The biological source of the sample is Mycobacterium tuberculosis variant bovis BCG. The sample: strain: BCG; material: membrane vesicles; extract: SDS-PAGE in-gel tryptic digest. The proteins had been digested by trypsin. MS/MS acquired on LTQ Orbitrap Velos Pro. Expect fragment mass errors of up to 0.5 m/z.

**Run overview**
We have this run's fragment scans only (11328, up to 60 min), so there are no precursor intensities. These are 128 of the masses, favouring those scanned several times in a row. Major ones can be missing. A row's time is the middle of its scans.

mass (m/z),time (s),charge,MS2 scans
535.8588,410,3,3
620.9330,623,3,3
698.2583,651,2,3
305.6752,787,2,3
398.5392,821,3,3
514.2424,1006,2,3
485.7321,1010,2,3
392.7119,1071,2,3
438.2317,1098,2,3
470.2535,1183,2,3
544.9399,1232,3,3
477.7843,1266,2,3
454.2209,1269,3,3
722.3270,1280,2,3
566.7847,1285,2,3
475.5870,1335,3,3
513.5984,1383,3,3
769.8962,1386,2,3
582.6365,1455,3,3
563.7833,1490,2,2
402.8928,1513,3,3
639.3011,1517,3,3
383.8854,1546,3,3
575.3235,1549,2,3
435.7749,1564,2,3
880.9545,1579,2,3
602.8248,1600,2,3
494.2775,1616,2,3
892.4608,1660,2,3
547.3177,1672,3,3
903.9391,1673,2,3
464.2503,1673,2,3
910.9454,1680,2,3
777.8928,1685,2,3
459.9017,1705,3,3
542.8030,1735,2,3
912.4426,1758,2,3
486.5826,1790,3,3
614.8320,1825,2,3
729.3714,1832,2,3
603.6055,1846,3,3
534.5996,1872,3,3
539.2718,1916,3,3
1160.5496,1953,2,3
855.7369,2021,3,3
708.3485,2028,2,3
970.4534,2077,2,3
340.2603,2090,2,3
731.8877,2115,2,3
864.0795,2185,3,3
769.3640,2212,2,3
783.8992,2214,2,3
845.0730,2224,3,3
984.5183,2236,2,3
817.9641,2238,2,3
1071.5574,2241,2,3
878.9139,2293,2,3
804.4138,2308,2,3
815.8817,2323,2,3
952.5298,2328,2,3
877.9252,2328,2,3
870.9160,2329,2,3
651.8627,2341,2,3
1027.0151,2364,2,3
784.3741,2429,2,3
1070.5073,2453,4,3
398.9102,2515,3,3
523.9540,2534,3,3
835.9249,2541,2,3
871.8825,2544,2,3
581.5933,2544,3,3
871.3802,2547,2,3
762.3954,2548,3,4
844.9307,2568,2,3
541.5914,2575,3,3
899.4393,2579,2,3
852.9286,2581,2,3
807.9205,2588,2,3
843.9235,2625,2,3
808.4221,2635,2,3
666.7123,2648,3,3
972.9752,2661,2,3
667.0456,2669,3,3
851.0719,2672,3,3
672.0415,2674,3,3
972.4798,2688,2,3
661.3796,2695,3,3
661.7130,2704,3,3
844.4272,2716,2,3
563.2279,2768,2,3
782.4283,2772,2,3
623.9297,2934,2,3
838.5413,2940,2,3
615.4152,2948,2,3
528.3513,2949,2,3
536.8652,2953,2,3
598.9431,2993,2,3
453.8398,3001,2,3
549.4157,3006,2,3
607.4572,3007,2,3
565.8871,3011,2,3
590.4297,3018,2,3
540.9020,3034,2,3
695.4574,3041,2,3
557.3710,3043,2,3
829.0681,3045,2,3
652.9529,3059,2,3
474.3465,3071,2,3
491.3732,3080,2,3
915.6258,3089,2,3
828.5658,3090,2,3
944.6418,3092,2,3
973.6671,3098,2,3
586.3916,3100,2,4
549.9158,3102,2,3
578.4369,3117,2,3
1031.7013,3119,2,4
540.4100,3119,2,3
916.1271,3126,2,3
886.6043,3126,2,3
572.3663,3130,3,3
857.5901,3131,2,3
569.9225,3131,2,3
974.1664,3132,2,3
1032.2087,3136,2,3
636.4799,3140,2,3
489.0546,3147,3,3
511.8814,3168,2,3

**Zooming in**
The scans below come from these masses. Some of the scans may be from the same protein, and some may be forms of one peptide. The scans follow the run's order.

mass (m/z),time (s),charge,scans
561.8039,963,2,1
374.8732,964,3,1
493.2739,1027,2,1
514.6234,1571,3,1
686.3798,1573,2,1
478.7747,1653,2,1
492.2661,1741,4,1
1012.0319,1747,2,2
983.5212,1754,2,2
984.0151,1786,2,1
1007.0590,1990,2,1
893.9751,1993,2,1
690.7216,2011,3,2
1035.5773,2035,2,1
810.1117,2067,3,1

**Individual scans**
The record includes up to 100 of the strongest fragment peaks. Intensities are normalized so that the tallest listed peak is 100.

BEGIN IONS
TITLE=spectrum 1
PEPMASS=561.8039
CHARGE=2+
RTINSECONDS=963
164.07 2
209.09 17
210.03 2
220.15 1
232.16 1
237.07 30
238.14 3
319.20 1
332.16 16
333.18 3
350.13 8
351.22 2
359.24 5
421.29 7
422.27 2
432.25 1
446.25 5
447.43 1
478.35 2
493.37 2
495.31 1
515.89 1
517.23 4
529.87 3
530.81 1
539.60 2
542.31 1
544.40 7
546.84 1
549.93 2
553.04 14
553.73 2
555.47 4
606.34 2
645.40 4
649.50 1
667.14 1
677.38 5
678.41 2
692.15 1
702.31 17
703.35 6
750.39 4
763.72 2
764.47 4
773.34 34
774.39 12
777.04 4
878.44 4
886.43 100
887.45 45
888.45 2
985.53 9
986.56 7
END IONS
Ion assignments: y_3 +PSR at 359.24, y_4 +S at 446.25, y_5 +A at 517.23, y_6 +Q at 645.40, y_7 +G at 702.31, y_8 +A at 773.34, y_9 +I at 886.43, y_10 +V at 985.53, y_10^2+ at 493.37, b_2 +HV at 237.07, b_3 +I at 350.13, b_4 +A at 421.29, b_5 +G at 478.35, b_6 +Q at 606.34, b_7 +A at 677.38, b_8 +S at 764.47, b_3-H2O at 332.16, a_2 at 209.09, parent-H2O^2+ at 553.04, b_3 M+1 at 351.22, b_4 M+1 at 422.27, y_4 M+1 at 447.43, b_7 M+1 at 678.41, y_7 M+1 at 703.35, y_8 M+1 at 774.39, y_9 M+1 at 887.45, y_10 M+1 at 986.56
Best hit: HVIAGQASPSR
Confidence: almost certain
Protein: Cell surface glycolipoprotein MPT83 (mpt83, P9WNF3)

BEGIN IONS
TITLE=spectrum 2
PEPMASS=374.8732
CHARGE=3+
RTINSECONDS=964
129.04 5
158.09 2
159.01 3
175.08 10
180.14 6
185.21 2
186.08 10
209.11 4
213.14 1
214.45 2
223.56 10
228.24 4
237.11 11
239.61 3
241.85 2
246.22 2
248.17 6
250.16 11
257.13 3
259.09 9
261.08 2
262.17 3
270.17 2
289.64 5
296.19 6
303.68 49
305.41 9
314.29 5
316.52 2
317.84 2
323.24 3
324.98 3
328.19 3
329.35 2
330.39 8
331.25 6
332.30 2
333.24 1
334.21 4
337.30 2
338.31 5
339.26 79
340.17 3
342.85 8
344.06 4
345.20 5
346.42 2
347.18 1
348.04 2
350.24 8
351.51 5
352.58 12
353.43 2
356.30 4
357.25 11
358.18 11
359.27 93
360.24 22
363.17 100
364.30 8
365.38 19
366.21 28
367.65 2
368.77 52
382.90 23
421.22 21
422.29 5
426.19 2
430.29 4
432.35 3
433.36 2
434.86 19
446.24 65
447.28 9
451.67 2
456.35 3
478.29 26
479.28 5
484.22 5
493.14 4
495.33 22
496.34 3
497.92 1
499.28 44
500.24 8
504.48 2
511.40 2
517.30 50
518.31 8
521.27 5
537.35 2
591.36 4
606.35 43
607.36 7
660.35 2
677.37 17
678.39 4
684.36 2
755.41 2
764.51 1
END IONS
Same neutral mass as scan 1, in a different charge state and at about the same time. The peaks in common include scan 1's b_3, b_4, b_5, b_6, b_7, y_3, y_4 and y_5.
Ion assignments: y_1 +R at 175.08, y_2 +S at 262.17, y_3 +P at 359.27, y_4 +S at 446.24, y_4^2+ at 223.56, y_5 +A at 517.30, y_5^2+ at 259.09, b_2 +HV at 237.11, b_3 +I at 350.24, b_4 +A at 421.22, b_5 +G at 478.29, b_5^2+ at 239.61, b_6 +Q at 606.35, b_6^2+ at 303.68, b_7 +A at 677.37, b_7^2+ at 339.26, b_8^2+ +S at 382.90, y_5-H2O^2+ at 250.16, y_9-H2O^2+ at 434.86, a_2 at 209.11, y_3 M+1 at 360.24, b_4 M+1 at 422.29, y_4 M+1 at 447.28, b_5 M+1 at 479.28, y_5 M+1 at 518.31, b_6 M+1 at 607.36, b_7 M+1 at 678.39
Best hit: HVIAGQASPSR
Confidence: almost certain
Protein: Cell surface glycolipoprotein MPT83 (mpt83, P9WNF3)

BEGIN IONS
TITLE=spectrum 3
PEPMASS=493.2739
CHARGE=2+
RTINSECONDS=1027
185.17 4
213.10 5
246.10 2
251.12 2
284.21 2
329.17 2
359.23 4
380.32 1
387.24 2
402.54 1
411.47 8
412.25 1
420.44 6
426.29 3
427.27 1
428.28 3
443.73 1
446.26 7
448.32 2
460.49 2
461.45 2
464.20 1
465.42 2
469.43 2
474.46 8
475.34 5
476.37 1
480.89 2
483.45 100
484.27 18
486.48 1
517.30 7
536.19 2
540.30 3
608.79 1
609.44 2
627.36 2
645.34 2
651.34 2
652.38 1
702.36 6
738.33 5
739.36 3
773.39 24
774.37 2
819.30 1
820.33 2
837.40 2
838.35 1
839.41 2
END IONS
Compared with scan 1, the neutral mass is about 137.06 Da lighter. Shared peaks include that scan's y_3, y_4, y_5, y_6, y_7 and y_8. Shifted by that mass: scan 1's b_3 to 213.10 (b_2 here), b_6 to 469.43 (b_5 here), b_7 to 540.30 (b_6 here).
Ion assignments: y_3 +PSR at 359.23, y_4 +S at 446.26, y_5 +A at 517.30, y_6 +Q at 645.34, y_7 +G at 702.36, y_8 +A at 773.39, y_8^2+ at 387.24, b_2 +VI at 213.10, b_5 +AGQ at 469.43, b_6 +A at 540.30, y_4-H2O at 428.28, a_2 at 185.17, y_8 M+1 at 774.37
Best hit: VIAGQASPSR
Confidence: almost certain
Protein: Cell surface glycolipoprotein MPT83 (mpt83, P9WNF3)

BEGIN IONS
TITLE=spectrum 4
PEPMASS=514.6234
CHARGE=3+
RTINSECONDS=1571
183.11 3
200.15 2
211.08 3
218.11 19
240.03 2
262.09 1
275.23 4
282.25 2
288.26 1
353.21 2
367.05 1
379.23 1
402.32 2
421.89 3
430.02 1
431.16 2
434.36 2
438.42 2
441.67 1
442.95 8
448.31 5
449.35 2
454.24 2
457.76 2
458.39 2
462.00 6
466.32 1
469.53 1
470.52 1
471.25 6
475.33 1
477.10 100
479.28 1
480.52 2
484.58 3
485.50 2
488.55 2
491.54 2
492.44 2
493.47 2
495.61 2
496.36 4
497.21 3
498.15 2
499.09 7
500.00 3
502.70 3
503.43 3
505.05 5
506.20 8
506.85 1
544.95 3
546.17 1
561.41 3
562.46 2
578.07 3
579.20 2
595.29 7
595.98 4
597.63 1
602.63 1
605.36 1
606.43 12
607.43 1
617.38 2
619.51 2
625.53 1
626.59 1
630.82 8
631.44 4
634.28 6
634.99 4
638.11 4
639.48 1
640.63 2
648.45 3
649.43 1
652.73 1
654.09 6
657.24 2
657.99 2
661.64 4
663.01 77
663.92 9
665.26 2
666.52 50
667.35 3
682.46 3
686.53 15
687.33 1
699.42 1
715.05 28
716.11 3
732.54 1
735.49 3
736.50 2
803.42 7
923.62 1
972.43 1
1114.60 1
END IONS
Ion assignments: y_2 +AK at 218.11, y_4 +TD at 434.36, y_8^2+ at 488.55, y_9^2+ +I at 544.95, y_10^2+ +T at 595.29, y_11^2+ +A at 630.82, y_12^2+ +A at 666.52, y_13^2+ +P at 715.05, y_13^3+ at 477.10, b_2 +LP at 211.08, b_7 at 682.46, b_12^2+ at 663.01, y_2-H2O at 200.15, a_2 at 183.11
Best hit: LPAATIDQLK(cam)TDAK
Confidence: more likely than not
Other contenders: LPAATIDQLKTD(cam)AK (less likely)
Too few site-determining ions to place the modification firmly.
Protein: Cell surface glycolipoprotein MPT83 (mpt83, P9WNF3), if the peptide is right

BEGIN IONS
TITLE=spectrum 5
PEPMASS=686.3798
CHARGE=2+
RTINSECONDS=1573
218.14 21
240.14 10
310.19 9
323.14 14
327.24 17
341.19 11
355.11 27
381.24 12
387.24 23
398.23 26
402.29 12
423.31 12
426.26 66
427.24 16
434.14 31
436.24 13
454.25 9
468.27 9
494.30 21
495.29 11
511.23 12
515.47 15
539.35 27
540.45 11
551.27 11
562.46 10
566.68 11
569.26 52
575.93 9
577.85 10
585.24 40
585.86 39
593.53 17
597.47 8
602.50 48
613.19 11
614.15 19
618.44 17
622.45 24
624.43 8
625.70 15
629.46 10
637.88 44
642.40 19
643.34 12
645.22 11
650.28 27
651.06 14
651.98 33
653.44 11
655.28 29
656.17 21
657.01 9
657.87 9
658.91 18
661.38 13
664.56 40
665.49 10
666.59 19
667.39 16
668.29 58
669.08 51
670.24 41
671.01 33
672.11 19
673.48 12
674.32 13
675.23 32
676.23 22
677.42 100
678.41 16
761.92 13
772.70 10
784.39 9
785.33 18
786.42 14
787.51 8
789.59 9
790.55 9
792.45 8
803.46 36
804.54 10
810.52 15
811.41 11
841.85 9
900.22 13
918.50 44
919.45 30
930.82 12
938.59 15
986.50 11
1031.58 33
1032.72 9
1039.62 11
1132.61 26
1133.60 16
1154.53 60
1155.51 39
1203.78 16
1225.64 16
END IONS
Ion assignments: y_2 +AK at 218.14, y_4 +TD at 434.14, y_6 +LK at 675.23, y_7 +Q at 803.46, y_7^2+ at 402.29, y_8 +D at 918.50, y_9 +I at 1031.58, y_10 +T at 1132.61, y_11 +A at 1203.78, y_11^2+ at 602.50, y_12^2+ +A at 637.88, b_3 +PAA at 240.14, b_4 +T at 341.19, b_5 +I at 454.25, b_6 +D at 569.26, b_9 +QLK at 938.59, b_10 +T at 1039.62, b_11 +D at 1154.53, b_12 +A at 1225.64, b_4-H2O at 323.14, b_5-H2O at 436.24, b_6-H2O at 551.27, a_5 at 426.26, parent-H2O^2+ at 677.42, y_7 M+1 at 804.54, y_8 M+1 at 919.45, y_9 M+1 at 1032.72, y_10 M+1 at 1133.60, b_11 M+1 at 1155.51
Best hit: PAATIDQLKTDAK
Confidence: almost certain
Protein: Cell surface glycolipoprotein MPT83 (mpt83, P9WNF3)

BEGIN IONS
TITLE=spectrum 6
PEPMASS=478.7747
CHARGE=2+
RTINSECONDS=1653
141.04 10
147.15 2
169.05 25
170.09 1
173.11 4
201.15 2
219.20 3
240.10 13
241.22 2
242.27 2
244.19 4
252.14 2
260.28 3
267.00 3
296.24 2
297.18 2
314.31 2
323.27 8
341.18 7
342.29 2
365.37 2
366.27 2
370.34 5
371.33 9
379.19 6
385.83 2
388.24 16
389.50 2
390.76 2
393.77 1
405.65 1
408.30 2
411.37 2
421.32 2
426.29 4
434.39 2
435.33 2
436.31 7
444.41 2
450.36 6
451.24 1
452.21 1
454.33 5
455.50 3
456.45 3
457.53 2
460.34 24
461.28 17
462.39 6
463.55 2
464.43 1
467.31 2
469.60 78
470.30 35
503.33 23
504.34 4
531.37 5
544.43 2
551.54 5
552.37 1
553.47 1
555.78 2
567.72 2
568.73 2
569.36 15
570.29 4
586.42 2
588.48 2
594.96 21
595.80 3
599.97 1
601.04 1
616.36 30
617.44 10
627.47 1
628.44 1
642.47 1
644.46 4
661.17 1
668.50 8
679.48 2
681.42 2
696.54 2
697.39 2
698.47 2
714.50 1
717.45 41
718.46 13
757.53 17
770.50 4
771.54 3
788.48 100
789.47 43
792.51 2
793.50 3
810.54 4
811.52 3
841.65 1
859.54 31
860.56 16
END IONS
Relative to scan 5, this peptide measures about 415.21 Da lighter. The peaks in common include scan 5's b_3, b_4, b_5 and b_6. Shifted by that mass: scan 5's b_12 to 810.54 (b_8 here), y_6 to 260.28 (y_2 here), y_7 to 388.24 (y_3 here), y_8 to 503.33 (y_4 here), y_9 to 616.36 (y_5 here).
Ion assignments: y_1 +K at 147.15, y_2 +L at 260.28, y_3 +Q at 388.24, y_4 +D at 503.33, y_5 +I at 616.36, y_6 +T at 717.45, y_7 +A at 788.48, y_8 +A at 859.54, b_2 +PA at 169.05, b_3 +A at 240.10, b_4 +T at 341.18, b_5 +I at 454.33, b_6 +D at 569.36, b_8 +QL at 810.54, y_3-H2O at 370.34, y_3-NH3 at 371.33, y_7-H2O at 770.50, b_4-H2O at 323.27, b_5-H2O at 436.31, b_8-H2O at 792.51, b_8-NH3 at 793.50, a_2 at 141.04, a_5 at 426.29, parent-H2O^2+ at 469.60, y_4 M+1 at 504.34, b_6 M+1 at 570.29, y_5 M+1 at 617.44, y_6 M+1 at 718.46, y_7 M+1 at 789.47, y_8 M+1 at 860.56
Best hit: PAATIDQLK
Confidence: almost certain
Protein: Cell surface glycolipoprotein MPT83 (mpt83, P9WNF3)

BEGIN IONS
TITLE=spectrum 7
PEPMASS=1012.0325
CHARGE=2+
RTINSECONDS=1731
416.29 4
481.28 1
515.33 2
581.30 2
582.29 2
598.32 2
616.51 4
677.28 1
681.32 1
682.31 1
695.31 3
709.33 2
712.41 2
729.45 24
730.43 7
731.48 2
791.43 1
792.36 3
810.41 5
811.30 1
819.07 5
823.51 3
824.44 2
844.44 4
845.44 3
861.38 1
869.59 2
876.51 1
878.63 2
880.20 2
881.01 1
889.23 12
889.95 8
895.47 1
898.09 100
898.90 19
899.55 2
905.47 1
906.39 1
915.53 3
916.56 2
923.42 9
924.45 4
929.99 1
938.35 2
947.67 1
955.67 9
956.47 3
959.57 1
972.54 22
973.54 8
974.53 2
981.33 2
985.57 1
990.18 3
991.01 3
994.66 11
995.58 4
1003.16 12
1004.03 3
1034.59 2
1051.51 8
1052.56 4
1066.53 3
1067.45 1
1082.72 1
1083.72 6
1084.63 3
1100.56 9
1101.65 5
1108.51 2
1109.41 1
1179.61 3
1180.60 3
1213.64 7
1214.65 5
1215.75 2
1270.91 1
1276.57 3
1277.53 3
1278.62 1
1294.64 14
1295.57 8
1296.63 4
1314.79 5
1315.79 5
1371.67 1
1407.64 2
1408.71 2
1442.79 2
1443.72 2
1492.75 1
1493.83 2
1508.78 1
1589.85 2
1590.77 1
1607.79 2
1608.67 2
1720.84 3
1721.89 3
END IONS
Ion assignments: y_4 at 416.29, y_6 +TV at 616.51, y_7 +L at 729.45, y_8 +D at 844.44, y_9 +A at 915.53, y_10 +G at 972.54, y_11 +Q at 1100.56, y_12 +L at 1213.64, y_13 +T at 1314.79, y_15^2+ +H(cam)Q at 819.07, y_16^2+ +T at 869.59, y_17^2+ +G at 898.09, y_18^2+ +D at 955.67, b_6 at 709.33, b_7 +T at 810.41, b_8 +L at 923.42, b_9 +Q at 1051.51, b_10 +G at 1108.51, b_11 +A at 1179.61, b_12 +D at 1294.64, b_13 +L at 1407.64, b_7-H2O at 792.36, b_9-NH3 at 1034.59, b_12-H2O at 1276.57, b_12-NH3 at 1277.53, y_17-H2O^2+ or b_17^2+ at 889.23, parent-H2O^2+ at 1003.16, y_7 M+1 at 730.43, b_7 M+1 at 811.30, y_9 M+1 at 916.56, b_8 M+1 at 924.45, y_10 M+1 at 973.54, b_9 M+1 at 1052.56, y_11 M+1 at 1101.65, b_10 M+1 at 1109.41, b_11 M+1 at 1180.60, y_12 M+1 at 1214.65, b_12-NH3 M+1 at 1278.62, b_12 M+1 at 1295.57, y_13 M+1 at 1315.79, b_13 M+1 at 1408.71
Best hit: IDGTH(cam)QTLQGADLTVIGAR
Confidence: more likely than not
Protein: Cell surface glycolipoprotein MPT83 (mpt83, P9WNF3), if the peptide is right

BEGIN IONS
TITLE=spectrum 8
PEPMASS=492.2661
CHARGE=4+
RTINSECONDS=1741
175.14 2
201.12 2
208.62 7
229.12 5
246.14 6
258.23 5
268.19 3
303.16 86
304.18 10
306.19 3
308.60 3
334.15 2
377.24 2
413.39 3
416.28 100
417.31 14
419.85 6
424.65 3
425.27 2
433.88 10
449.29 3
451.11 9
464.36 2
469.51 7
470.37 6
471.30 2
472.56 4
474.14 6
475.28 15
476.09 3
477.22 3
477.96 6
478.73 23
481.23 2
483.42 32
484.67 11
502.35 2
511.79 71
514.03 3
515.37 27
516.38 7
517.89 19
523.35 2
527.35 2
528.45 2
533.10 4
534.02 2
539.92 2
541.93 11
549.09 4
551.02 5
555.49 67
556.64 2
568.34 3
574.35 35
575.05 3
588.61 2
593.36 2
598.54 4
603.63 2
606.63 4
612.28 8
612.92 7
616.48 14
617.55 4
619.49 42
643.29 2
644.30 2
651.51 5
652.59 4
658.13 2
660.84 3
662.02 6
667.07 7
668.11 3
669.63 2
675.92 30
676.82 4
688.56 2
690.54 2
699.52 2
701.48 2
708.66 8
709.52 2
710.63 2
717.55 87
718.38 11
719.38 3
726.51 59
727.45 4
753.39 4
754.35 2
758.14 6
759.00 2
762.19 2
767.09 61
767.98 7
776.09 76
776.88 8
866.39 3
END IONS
Ion assignments: y_1 +R at 175.14, y_2 +A at 246.14, y_3 +G at 303.16, y_4 +I at 416.28, y_5 +V at 515.37, y_6 +T at 616.48, b_7 at 753.39, b_8 +L at 866.39, b_8^2+ at 433.88, b_12^2+ at 619.49, b_13^2+ +L at 675.92, b_14^2+ +T at 726.51, b_15^2+ +V at 776.09, y_11-H2O^2+ at 541.93, b_14-H2O^2+ at 717.55, b_15-H2O^2+ at 767.09, a_2 at 201.12, y_4 M+1 at 417.31, y_5 M+1 at 516.38, y_6 M+1 at 617.55, b_7 M+1 at 754.35
Best hit: IDGTHQTLQGADLTVIGAR
Confidence: almost certain
Protein: Cell surface glycolipoprotein MPT83 (mpt83, P9WNF3)

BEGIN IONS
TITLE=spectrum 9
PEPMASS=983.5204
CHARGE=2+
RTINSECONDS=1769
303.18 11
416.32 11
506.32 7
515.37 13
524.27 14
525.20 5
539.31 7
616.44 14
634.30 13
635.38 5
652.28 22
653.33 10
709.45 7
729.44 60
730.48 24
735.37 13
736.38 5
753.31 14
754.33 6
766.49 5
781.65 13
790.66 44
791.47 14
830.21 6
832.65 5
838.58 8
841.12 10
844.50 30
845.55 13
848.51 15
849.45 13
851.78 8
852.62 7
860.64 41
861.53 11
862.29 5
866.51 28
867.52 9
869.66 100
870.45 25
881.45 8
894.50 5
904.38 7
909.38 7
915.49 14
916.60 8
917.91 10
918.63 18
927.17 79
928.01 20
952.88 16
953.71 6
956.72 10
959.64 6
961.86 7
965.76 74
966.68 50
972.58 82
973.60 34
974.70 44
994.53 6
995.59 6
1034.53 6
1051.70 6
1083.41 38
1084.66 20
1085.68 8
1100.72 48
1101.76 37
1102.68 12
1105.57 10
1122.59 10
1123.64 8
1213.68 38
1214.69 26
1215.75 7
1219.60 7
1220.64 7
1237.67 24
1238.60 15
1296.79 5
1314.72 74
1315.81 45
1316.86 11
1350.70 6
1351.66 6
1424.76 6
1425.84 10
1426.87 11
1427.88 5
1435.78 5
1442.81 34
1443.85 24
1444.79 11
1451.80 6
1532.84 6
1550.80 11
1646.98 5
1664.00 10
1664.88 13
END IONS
The same neutral mass as scan 8, in a different charge state and at about the same time. Recurring here: scan 8's b_7, b_8, y_3, y_4, y_5 and y_6.
Ion assignments: y_3 +GAR at 303.18, y_4 +I at 416.32, y_5 +V at 515.37, y_6 +T at 616.44, y_7 +L at 729.44, y_8 +D at 844.50, y_9 +A at 915.49, y_10 +G at 972.58, y_11 +Q at 1100.72, y_12 +L at 1213.68, y_13 +T at 1314.72, y_14 +Q at 1442.81, y_15^2+ +H at 790.66, y_16^2+ +T at 841.12, y_17^2+ +G at 869.66, y_18^2+ +D at 927.17, b_5 at 524.27, b_6 +Q at 652.28, b_7 +T at 753.31, b_8 +L at 866.51, b_9 +Q at 994.53, b_11 +GA at 1122.59, b_12 +D at 1237.67, b_13 +L at 1350.70, b_14 +T at 1451.80, b_15 +V at 1550.80, y_13-H2O at 1296.79, y_14-H2O at 1424.76, y_14-NH3 at 1425.84, b_5-H2O at 506.32, b_6-H2O at 634.30, b_7-H2O at 735.37, b_8-H2O at 848.51, b_10-NH3 at 1034.53, b_11-NH3 at 1105.57, b_12-H2O at 1219.60, b_12-NH3 at 1220.64, b_15-H2O at 1532.84, b_16-NH3 at 1646.98, parent-H2O^2+ at 974.70, b_5 M+1 at 525.20, b_6 M+1 at 653.33, y_7 M+1 at 730.48, b_7 M+1 at 754.33, y_8 M+1 at 845.55, b_8 M+1 at 867.52, y_9 M+1 at 916.60, y_10 M+1 at 973.60, y_11 M+1 at 1101.76, b_11 M+1 at 1123.64, y_12 M+1 at 1214.69, b_12 M+1 at 1238.60, y_13 M+1 at 1315.81, b_13 M+1 at 1351.66, y_14 M+1 at 1443.85
Best hit: IDGTHQTLQGADLTVIGAR
Confidence: almost certain
Protein: Cell surface glycolipoprotein MPT83 (mpt83, P9WNF3)

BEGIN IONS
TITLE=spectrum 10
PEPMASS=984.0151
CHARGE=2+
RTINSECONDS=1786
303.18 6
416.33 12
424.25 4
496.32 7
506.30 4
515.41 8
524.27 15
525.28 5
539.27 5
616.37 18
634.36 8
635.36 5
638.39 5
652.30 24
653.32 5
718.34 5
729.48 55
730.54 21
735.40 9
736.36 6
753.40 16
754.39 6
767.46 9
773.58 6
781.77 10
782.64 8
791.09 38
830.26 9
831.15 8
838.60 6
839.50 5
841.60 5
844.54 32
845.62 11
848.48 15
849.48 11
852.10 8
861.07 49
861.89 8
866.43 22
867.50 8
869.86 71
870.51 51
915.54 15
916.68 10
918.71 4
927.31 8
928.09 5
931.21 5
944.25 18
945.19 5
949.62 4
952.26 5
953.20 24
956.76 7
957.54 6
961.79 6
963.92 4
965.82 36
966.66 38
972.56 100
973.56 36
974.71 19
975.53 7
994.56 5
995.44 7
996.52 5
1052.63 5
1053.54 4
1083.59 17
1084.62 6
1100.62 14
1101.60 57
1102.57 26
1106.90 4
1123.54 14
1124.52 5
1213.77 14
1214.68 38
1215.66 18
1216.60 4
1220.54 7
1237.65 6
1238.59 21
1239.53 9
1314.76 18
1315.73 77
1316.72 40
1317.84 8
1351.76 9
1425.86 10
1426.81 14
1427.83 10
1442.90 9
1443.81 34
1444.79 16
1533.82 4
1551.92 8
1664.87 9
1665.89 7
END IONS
Relative to scan 8, the neutral mass is about 0.98 Da heavier. Shared peaks include that scan's b_7, b_8, y_3, y_4, y_5 and y_6.
Ion assignments: y_3 +GAR at 303.18, y_4 +I at 416.33, y_5 +V at 515.41, y_6 +T at 616.37, y_7 +L at 729.48, y_8 +D at 844.54, y_9 +A at 915.54, y_10 +G at 972.56, y_11 +Q(deam) at 1101.60, y_12 +L at 1214.68, y_13 +T at 1315.73, y_14 +Q at 1443.81, y_15^2+ +H at 791.09, y_16^2+ +T at 841.60, y_17^2+ +G at 869.86, b_5 at 524.27, b_6 +Q at 652.30, b_7 +T at 753.40, b_8 +L at 866.43, b_9 +Q(deam) at 995.44, b_10 +G at 1052.63, b_11 +A at 1123.54, b_12 +D at 1238.59, b_13 +L at 1351.76, b_15 +TV at 1551.92, b_16 +I at 1664.87, y_11-H2O at 1083.59, y_14-H2O at 1425.86, y_14-NH3 at 1426.81, b_5-H2O at 506.30, b_6-H2O at 634.36, b_7-H2O at 735.40, b_8-H2O at 848.48, b_12-H2O at 1220.54, b_15-H2O at 1533.82, a_5 at 496.32, b_5 M+1 at 525.28, b_6 M+1 at 653.32, y_7 M+1 at 730.54, b_7 M+1 at 754.39, y_8 M+1 at 845.62, b_8 M+1 at 867.50, y_9 M+1 at 916.68, y_10 M+1 at 973.56, b_9 M+1 at 996.52, b_10 M+1 at 1053.54, y_11 M+1 at 1102.57, b_11 M+1 at 1124.52, y_12 M+1 at 1215.66, b_12 M+1 at 1239.53, y_13 M+1 at 1316.72, y_14-NH3 M+1 at 1427.83, y_14 M+1 at 1444.79, b_16 M+1 at 1665.89
Best hit: IDGTHQTLQ(deam)GADLTVIGAR
Confidence: highly likely
Protein: Cell surface glycolipoprotein MPT83 (mpt83, P9WNF3)

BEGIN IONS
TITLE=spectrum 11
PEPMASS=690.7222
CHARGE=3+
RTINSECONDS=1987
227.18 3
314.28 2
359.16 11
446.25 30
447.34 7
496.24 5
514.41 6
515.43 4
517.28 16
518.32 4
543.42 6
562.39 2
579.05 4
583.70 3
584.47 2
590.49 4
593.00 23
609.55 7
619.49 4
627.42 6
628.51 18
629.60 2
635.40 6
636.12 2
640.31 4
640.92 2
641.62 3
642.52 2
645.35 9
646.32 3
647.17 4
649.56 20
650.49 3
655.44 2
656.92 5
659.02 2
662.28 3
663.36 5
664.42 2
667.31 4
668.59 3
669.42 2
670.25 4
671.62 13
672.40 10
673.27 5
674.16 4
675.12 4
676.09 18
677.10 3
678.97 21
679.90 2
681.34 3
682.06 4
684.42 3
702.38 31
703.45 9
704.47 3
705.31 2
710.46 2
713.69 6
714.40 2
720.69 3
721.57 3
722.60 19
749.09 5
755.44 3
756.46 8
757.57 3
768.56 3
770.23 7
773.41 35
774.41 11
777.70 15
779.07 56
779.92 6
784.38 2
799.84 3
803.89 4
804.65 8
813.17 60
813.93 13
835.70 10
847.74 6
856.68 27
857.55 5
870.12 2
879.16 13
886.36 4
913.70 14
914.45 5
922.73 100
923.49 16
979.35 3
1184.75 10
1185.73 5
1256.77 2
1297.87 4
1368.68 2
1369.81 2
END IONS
Relative to scan 2, this peptide measures about 947.55 Da heavier. Recurring here: scan 2's y_3, y_4 and y_5. Moved by the same mass, divided by the ion's charge: scan 2's b_2 to 1184.75 (b_10 here), b_3 to 1297.87 (b_11 here), b_6^2+ to 777.70 (b_14^2+ here), b_7^2+ to 813.17 (b_15^2+ here), b_8^2+ to 856.68 (b_16^2+ here).
Ion assignments: y_3 +PSR at 359.16, y_4 +S at 446.25, y_5 +A at 517.28, y_6 +Q at 645.35, y_7 +G at 702.38, y_8 +A at 773.41, y_11^2+ +H(cam)VI at 590.49, y_12^2+ +Y at 671.62, y_13^2+ +T at 722.60, y_14^2+ +L at 779.07, y_15^2+ +I at 835.70, y_16^2+ +S at 879.16, y_17^2+ +S at 922.73, b_2 +LL at 227.18, b_5 +SSI at 514.41, b_6 +L at 627.42, b_9^2+ +TYH(cam) at 543.42, b_10 +V at 1184.75, b_10^2+ at 593.00, b_11 +I at 1297.87, b_11^2+ at 649.56, b_14^2+ +AGQ at 777.70, b_15^2+ +A at 813.17, b_16^2+ +S at 856.68, y_8-H2O at 755.44, y_17-H2O^2+ at 913.70, b_7-H2O at 710.46, b_12-H2O^2+ at 676.09, y_4 M+1 at 447.34, y_5 M+1 at 518.32, y_6 M+1 at 646.32, y_7 M+1 at 703.45, y_8 M+1 at 774.41, b_10 M+1 at 1185.73
Best hit: LLSSILTYH(cam)VIAGQASPSR
Confidence: highly likely
Protein: Cell surface glycolipoprotein MPT83 (mpt83, P9WNF3)

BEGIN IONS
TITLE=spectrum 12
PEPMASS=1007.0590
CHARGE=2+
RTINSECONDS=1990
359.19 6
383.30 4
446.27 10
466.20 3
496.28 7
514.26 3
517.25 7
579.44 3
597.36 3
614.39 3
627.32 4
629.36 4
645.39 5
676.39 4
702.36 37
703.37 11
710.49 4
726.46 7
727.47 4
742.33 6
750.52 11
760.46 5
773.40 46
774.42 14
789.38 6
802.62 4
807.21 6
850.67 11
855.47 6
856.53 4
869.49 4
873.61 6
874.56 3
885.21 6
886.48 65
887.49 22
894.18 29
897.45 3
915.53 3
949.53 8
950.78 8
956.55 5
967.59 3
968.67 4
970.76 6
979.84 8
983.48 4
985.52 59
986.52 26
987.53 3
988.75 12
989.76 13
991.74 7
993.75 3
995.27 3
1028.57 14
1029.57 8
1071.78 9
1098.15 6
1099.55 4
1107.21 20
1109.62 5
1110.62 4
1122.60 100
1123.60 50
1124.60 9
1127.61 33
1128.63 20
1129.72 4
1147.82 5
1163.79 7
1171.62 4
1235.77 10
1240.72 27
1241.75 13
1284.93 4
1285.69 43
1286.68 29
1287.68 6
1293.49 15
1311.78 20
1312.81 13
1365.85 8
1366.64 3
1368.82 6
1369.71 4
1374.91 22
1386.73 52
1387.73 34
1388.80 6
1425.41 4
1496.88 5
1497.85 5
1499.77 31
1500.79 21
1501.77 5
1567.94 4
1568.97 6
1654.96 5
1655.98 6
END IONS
Relative to scan 11, this peptide measures about 57.04 Da lighter. The peaks in common include scan 11's b_5, y_3, y_4, y_5, y_6, y_7 and y_8. Shifted by that mass, divided by the ion's charge: scan 11's b_10 to 1127.61, b_11 to 1240.72, y_14^2+ to 750.52, y_16^2+ to 850.67, y_17^2+ to 894.18.
Ion assignments: y_3 +PSR at 359.19, y_4 +S at 446.27, y_5 +A at 517.25, y_6 +Q at 645.39, y_7 +G at 702.36, y_8 +A at 773.40, y_9 +I at 886.48, y_10 +V at 985.52, y_11 +H at 1122.60, y_12 +Y at 1285.69, y_13 +T at 1386.73, y_14 +L at 1499.77, y_14^2+ at 750.52, y_16^2+ +SI at 850.67, y_17^2+ +S at 894.18, b_5 at 514.26, b_9 at 1028.57, b_10 +V at 1127.61, b_11 +I at 1240.72, b_12 +A at 1311.78, b_13 +G at 1368.82, b_14 +Q at 1496.88, b_15 +A at 1567.94, b_16 +S at 1654.96, y_9-NH3 at 869.49, y_10-H2O at 967.59, b_4-H2O at 383.30, b_5-H2O at 496.28, b_7-H2O at 710.49, b_8-H2O at 873.61, b_10-H2O at 1109.62, y_7 M+1 at 703.37, y_8 M+1 at 774.42, b_8-H2O M+1 at 874.56, y_9 M+1 at 887.49, y_10 M+1 at 986.52, b_9 M+1 at 1029.57, b_10-H2O M+1 at 1110.62, y_11 M+1 at 1123.60, b_10 M+1 at 1128.63, b_11 M+1 at 1241.75, y_12 M+1 at 1286.68, b_12 M+1 at 1312.81, y_13 M+1 at 1387.73, b_14 M+1 at 1497.85, y_14 M+1 at 1500.79, b_16 M+1 at 1655.98
Best hit: LLSSILTYHVIAGQASPSR
Confidence: almost certain
Protein: Cell surface glycolipoprotein MPT83 (mpt83, P9WNF3)

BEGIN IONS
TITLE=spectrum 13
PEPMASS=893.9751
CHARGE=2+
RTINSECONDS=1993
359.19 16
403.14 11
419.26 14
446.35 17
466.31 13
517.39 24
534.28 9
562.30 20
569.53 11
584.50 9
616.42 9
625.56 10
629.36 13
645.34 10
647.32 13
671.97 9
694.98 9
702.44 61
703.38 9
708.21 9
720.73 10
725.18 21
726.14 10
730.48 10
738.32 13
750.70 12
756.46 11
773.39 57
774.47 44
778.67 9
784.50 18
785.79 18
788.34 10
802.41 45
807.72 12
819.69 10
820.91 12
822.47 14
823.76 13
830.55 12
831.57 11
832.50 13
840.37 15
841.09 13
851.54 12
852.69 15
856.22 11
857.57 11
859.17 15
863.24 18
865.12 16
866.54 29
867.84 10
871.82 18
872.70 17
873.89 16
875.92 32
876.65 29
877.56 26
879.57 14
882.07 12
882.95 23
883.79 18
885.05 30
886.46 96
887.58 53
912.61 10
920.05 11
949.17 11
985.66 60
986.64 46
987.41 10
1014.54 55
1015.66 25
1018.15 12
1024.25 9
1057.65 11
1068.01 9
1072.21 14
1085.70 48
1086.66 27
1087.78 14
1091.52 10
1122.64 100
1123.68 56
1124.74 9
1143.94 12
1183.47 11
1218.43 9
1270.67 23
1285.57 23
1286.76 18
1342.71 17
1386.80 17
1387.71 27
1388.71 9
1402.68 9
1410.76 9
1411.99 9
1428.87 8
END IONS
Relative to scan 12, this peptide measures about 226.17 Da lighter. The peaks in common include that scan's y_6, y_7, y_8, y_9, y_10, y_11, y_12 and y_13. Moved by the same mass: that scan's b_9 to 802.41 (b_7 here), b_11 to 1014.54 (b_9 here), b_12 to 1085.70 (b_10 here), b_14 to 1270.67 (b_12 here).
Ion assignments: y_3 +PSR at 359.19, y_4 +S at 446.35, y_5 +A at 517.39, y_6 +Q at 645.34, y_7 +G at 702.44, y_8 +A at 773.39, y_9 +I at 886.46, y_10 +V at 985.66, y_11 +H at 1122.64, y_12 +Y at 1285.57, y_13 +T at 1386.80, b_7 at 802.41, b_9 +VI at 1014.54, b_10 +A at 1085.70, b_12 +GQ at 1270.67, b_6-H2O at 647.32, b_7-H2O at 784.50, b_14-H2O at 1410.76, parent-H2O^2+ at 885.05, y_7 M+1 at 703.38, y_9 M+1 at 887.58, y_10 M+1 at 986.64, b_9 M+1 at 1015.66, b_10 M+1 at 1086.66, y_11 M+1 at 1123.68, y_12 M+1 at 1286.76
Best hit: SSILTYHVIAGQASPSR
Confidence: almost certain
Protein: Cell surface glycolipoprotein MPT83 (mpt83, P9WNF3)

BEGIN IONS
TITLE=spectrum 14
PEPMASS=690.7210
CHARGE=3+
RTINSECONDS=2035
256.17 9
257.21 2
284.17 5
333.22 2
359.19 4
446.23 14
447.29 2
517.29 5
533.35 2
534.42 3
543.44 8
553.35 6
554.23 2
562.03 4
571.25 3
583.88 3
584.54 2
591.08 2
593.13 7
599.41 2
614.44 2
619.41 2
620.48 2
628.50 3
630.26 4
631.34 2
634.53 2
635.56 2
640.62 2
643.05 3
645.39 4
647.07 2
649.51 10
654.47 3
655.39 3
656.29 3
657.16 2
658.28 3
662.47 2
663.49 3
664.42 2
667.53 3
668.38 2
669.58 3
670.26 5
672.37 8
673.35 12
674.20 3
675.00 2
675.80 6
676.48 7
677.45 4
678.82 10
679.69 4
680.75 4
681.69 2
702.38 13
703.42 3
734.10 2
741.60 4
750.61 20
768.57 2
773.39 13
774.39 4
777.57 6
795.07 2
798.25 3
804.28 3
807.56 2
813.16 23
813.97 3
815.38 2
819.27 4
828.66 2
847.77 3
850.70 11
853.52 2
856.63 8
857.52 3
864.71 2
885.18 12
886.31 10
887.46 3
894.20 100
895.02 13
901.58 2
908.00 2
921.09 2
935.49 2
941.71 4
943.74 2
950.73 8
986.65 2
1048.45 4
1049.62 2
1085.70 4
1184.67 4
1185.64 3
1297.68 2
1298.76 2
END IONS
The same precursor as scan 11. A modification may sit on another residue here, which would move the fragments between the two sites. Recurring here: that scan's b_15^2+, b_16^2+, y_3, y_4, y_5, y_6, y_7 and y_8.
Ion assignments: y_3 +PSR at 359.19, y_4 +S at 446.23, y_5 +A at 517.29, y_6 +Q at 645.39, y_7 +G at 702.38, y_8 +A at 773.39, y_14^2+ at 750.61, y_16^2+ +SI at 850.70, y_17^2+ +S at 894.20, y_18^2+ +L at 950.73, b_2 +(cam)-LL at 284.17, b_5 +SSI at 571.25, b_9 at 1085.70, b_10 +V at 1184.67, b_11 +I at 1297.68, b_11^2+ at 649.51, b_14^2+ +AGQ at 777.57, b_15^2+ +A at 813.16, b_16^2+ +S at 856.63, y_17-H2O^2+ at 885.18, a_2 at 256.17, y_4 M+1 at 447.29, y_7 M+1 at 703.42, y_8 M+1 at 774.39, b_10 M+1 at 1185.64
Best hit: (cam)-LLSSILTYHVIAGQASPSR
Confidence: more likely than not
Protein: Cell surface glycolipoprotein MPT83 (mpt83, P9WNF3), if the peptide is right

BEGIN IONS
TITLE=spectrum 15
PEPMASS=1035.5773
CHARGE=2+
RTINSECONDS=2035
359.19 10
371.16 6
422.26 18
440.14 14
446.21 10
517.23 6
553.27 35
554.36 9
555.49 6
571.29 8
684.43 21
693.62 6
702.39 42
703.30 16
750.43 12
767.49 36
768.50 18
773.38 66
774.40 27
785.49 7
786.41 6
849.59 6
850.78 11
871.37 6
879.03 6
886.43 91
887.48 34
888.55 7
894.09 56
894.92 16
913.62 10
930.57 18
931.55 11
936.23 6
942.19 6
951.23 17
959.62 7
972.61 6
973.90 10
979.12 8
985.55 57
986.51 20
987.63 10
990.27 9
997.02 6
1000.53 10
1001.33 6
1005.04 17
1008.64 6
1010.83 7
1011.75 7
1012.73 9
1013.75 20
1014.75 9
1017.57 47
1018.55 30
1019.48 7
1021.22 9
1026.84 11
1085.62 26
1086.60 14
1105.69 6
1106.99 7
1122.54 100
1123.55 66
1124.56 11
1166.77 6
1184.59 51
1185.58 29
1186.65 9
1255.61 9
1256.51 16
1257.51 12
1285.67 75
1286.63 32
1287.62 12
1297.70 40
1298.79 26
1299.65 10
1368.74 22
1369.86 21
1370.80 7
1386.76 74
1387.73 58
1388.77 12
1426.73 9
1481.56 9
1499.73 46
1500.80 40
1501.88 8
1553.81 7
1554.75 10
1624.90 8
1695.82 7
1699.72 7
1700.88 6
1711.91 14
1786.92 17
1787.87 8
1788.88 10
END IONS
The same neutral mass as scan 11, at another charge. A modification may sit on another residue here, which would move the fragments between the two sites. Recurring here: scan 11's b_10, b_11, y_3, y_4, y_5, y_7 and y_8.
Ion assignments: y_3 +PSR at 359.19, y_4 +S at 446.21, y_5 +A at 517.23, y_7 +GQ at 702.39, y_8 +A at 773.38, y_9 +I at 886.43, y_10 +V at 985.55, y_11 +H at 1122.54, y_12 +Y at 1285.67, y_13 +T at 1386.76, y_14 +L at 1499.73, y_14^2+ at 750.43, y_17 +SSI at 1786.92, y_17^2+ at 894.09, b_3 +(cam)-LLS at 371.16, b_5 +SI at 571.29, b_6 +L at 684.43, b_7 +T at 785.49, b_9 +YH at 1085.62, b_10 +V at 1184.59, b_11 +I at 1297.70, b_12 +A at 1368.74, b_14 +GQ at 1553.81, b_15 +A at 1624.90, b_16 +S at 1711.91, y_11-NH3 at 1105.69, b_4-H2O at 440.14, b_5-H2O at 553.27, b_7-H2O at 767.49, b_8-H2O at 930.57, b_10-H2O at 1166.77, parent-H2O^2+ at 1026.84, b_5-H2O M+1 at 554.36, y_7 M+1 at 703.30, b_7-H2O M+1 at 768.50, y_8 M+1 at 774.40, y_9 M+1 at 887.48, b_8-H2O M+1 at 931.55, y_10 M+1 at 986.51, b_9 M+1 at 1086.60, y_11 M+1 at 1123.55, b_10 M+1 at 1185.58, y_12 M+1 at 1286.63, b_11 M+1 at 1298.79, b_12 M+1 at 1369.86, y_13 M+1 at 1387.73, y_14 M+1 at 1500.80, y_17 M+1 at 1787.87
Best hit: (cam)-LLSSILTYHVIAGQASPSR
Confidence: about even
Protein: Cell surface glycolipoprotein MPT83 (mpt83, P9WNF3), if the peptide is right

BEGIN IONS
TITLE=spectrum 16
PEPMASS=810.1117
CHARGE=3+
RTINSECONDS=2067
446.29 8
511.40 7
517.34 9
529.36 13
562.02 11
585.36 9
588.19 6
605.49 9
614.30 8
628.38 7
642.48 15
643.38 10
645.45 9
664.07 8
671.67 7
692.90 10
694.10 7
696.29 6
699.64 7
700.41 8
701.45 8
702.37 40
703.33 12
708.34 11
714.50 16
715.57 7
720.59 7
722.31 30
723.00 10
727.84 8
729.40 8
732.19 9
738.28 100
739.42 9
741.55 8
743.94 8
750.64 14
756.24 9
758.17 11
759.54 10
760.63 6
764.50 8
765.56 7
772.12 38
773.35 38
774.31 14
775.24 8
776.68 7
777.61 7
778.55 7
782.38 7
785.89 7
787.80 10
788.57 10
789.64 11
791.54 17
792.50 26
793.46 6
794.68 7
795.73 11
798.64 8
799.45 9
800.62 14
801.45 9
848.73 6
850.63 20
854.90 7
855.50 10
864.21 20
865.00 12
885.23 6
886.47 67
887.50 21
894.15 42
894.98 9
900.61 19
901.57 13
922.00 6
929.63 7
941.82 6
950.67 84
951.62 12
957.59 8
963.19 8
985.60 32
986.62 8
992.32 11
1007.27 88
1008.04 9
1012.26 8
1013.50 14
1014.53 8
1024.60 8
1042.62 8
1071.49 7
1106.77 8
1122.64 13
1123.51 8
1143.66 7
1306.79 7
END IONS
Relative to scan 11, this peptide measures about 358.17 Da heavier. Recurring here: scan 11's y_4, y_5, y_6 and y_7. Shifted by that mass, divided by the ion's charge: scan 11's b_9^2+ to 722.31 (b_13^2+ here), b_10^2+ to 772.12 (b_14^2+ here), b_15^2+ to 992.32 (b_19^2+ here), y_12^2+ to 850.63 (y_16^2+ here).
Ion assignments: y_4 at 446.29, y_5 +A at 517.34, y_6 +Q at 645.45, y_7 +G at 702.37, y_9 +IA at 886.47, y_10 +V at 985.60, y_11 +H at 1122.64, y_11^2+ at 562.02, y_14^2+ +LTY at 750.64, y_16^2+ +SI at 850.63, y_17^2+ +S at 894.15, y_18^2+ +L at 950.67, y_19^2+ +L at 1007.27, y_21^2+ +AK at 1106.77, y_21^3+ at 738.28, b_5 at 529.36, b_6 +L at 642.48, b_7 +S at 729.40, b_9 +SI at 929.63, b_10 +L at 1042.62, b_11 +T at 1143.66, b_12 +Y at 1306.79, b_13^2+ +H at 722.31, b_14^2+ +V at 772.12, b_16^2+ +IA at 864.21, b_19^2+ +GQA at 992.32, b_5-H2O at 511.40, b_8-NH3 at 799.45, b_10-H2O at 1024.60, y_7 M+1 at 703.33, y_9 M+1 at 887.50, y_10 M+1 at 986.62, y_11 M+1 at 1123.51
Best hit: TDAKLLSSILTYHVIAGQASPSR
Confidence: almost certain
Protein: Cell surface glycolipoprotein MPT83 (mpt83, P9WNF3)

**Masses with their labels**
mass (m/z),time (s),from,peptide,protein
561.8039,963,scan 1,HVIAGQASPSR,mpt83
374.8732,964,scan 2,HVIAGQASPSR,mpt83
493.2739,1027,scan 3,VIAGQASPSR,mpt83
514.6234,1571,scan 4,LPAATIDQLK(cam)TDAK (uncertain),"mpt83, if the peptide is right"
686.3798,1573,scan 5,PAATIDQLKTDAK,mpt83
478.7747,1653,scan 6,PAATIDQLK,mpt83
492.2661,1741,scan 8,IDGTHQTLQGADLTVIGAR,mpt83
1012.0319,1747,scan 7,IDGTH(cam)QTLQGADLTVIGAR (uncertain),"mpt83, if the peptide is right"
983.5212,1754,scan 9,IDGTHQTLQGADLTVIGAR,mpt83
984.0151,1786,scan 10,IDGTHQTLQ(deam)GADLTVIGAR,mpt83
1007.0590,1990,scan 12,LLSSILTYHVIAGQASPSR,mpt83
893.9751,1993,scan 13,SSILTYHVIAGQASPSR,mpt83
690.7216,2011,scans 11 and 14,LLSSILTYH(cam)VIAGQASPSR,mpt83
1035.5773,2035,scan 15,(cam)-LLSSILTYHVIAGQASPSR (uncertain),"mpt83, if the peptide is right"
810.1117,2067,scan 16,TDAKLLSSILTYHVIAGQASPSR,mpt83

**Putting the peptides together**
- Scans 1, 2, 3, 5, 6, 8, 9, 10, 11, 12, 13 and 16: 8 peptides of Cell surface glycolipoprotein MPT83 (mpt83, P9WNF3). These scans cover residues 136-186 of its 220 residues. Scans 4, 7, 14 and 15 may belong here too.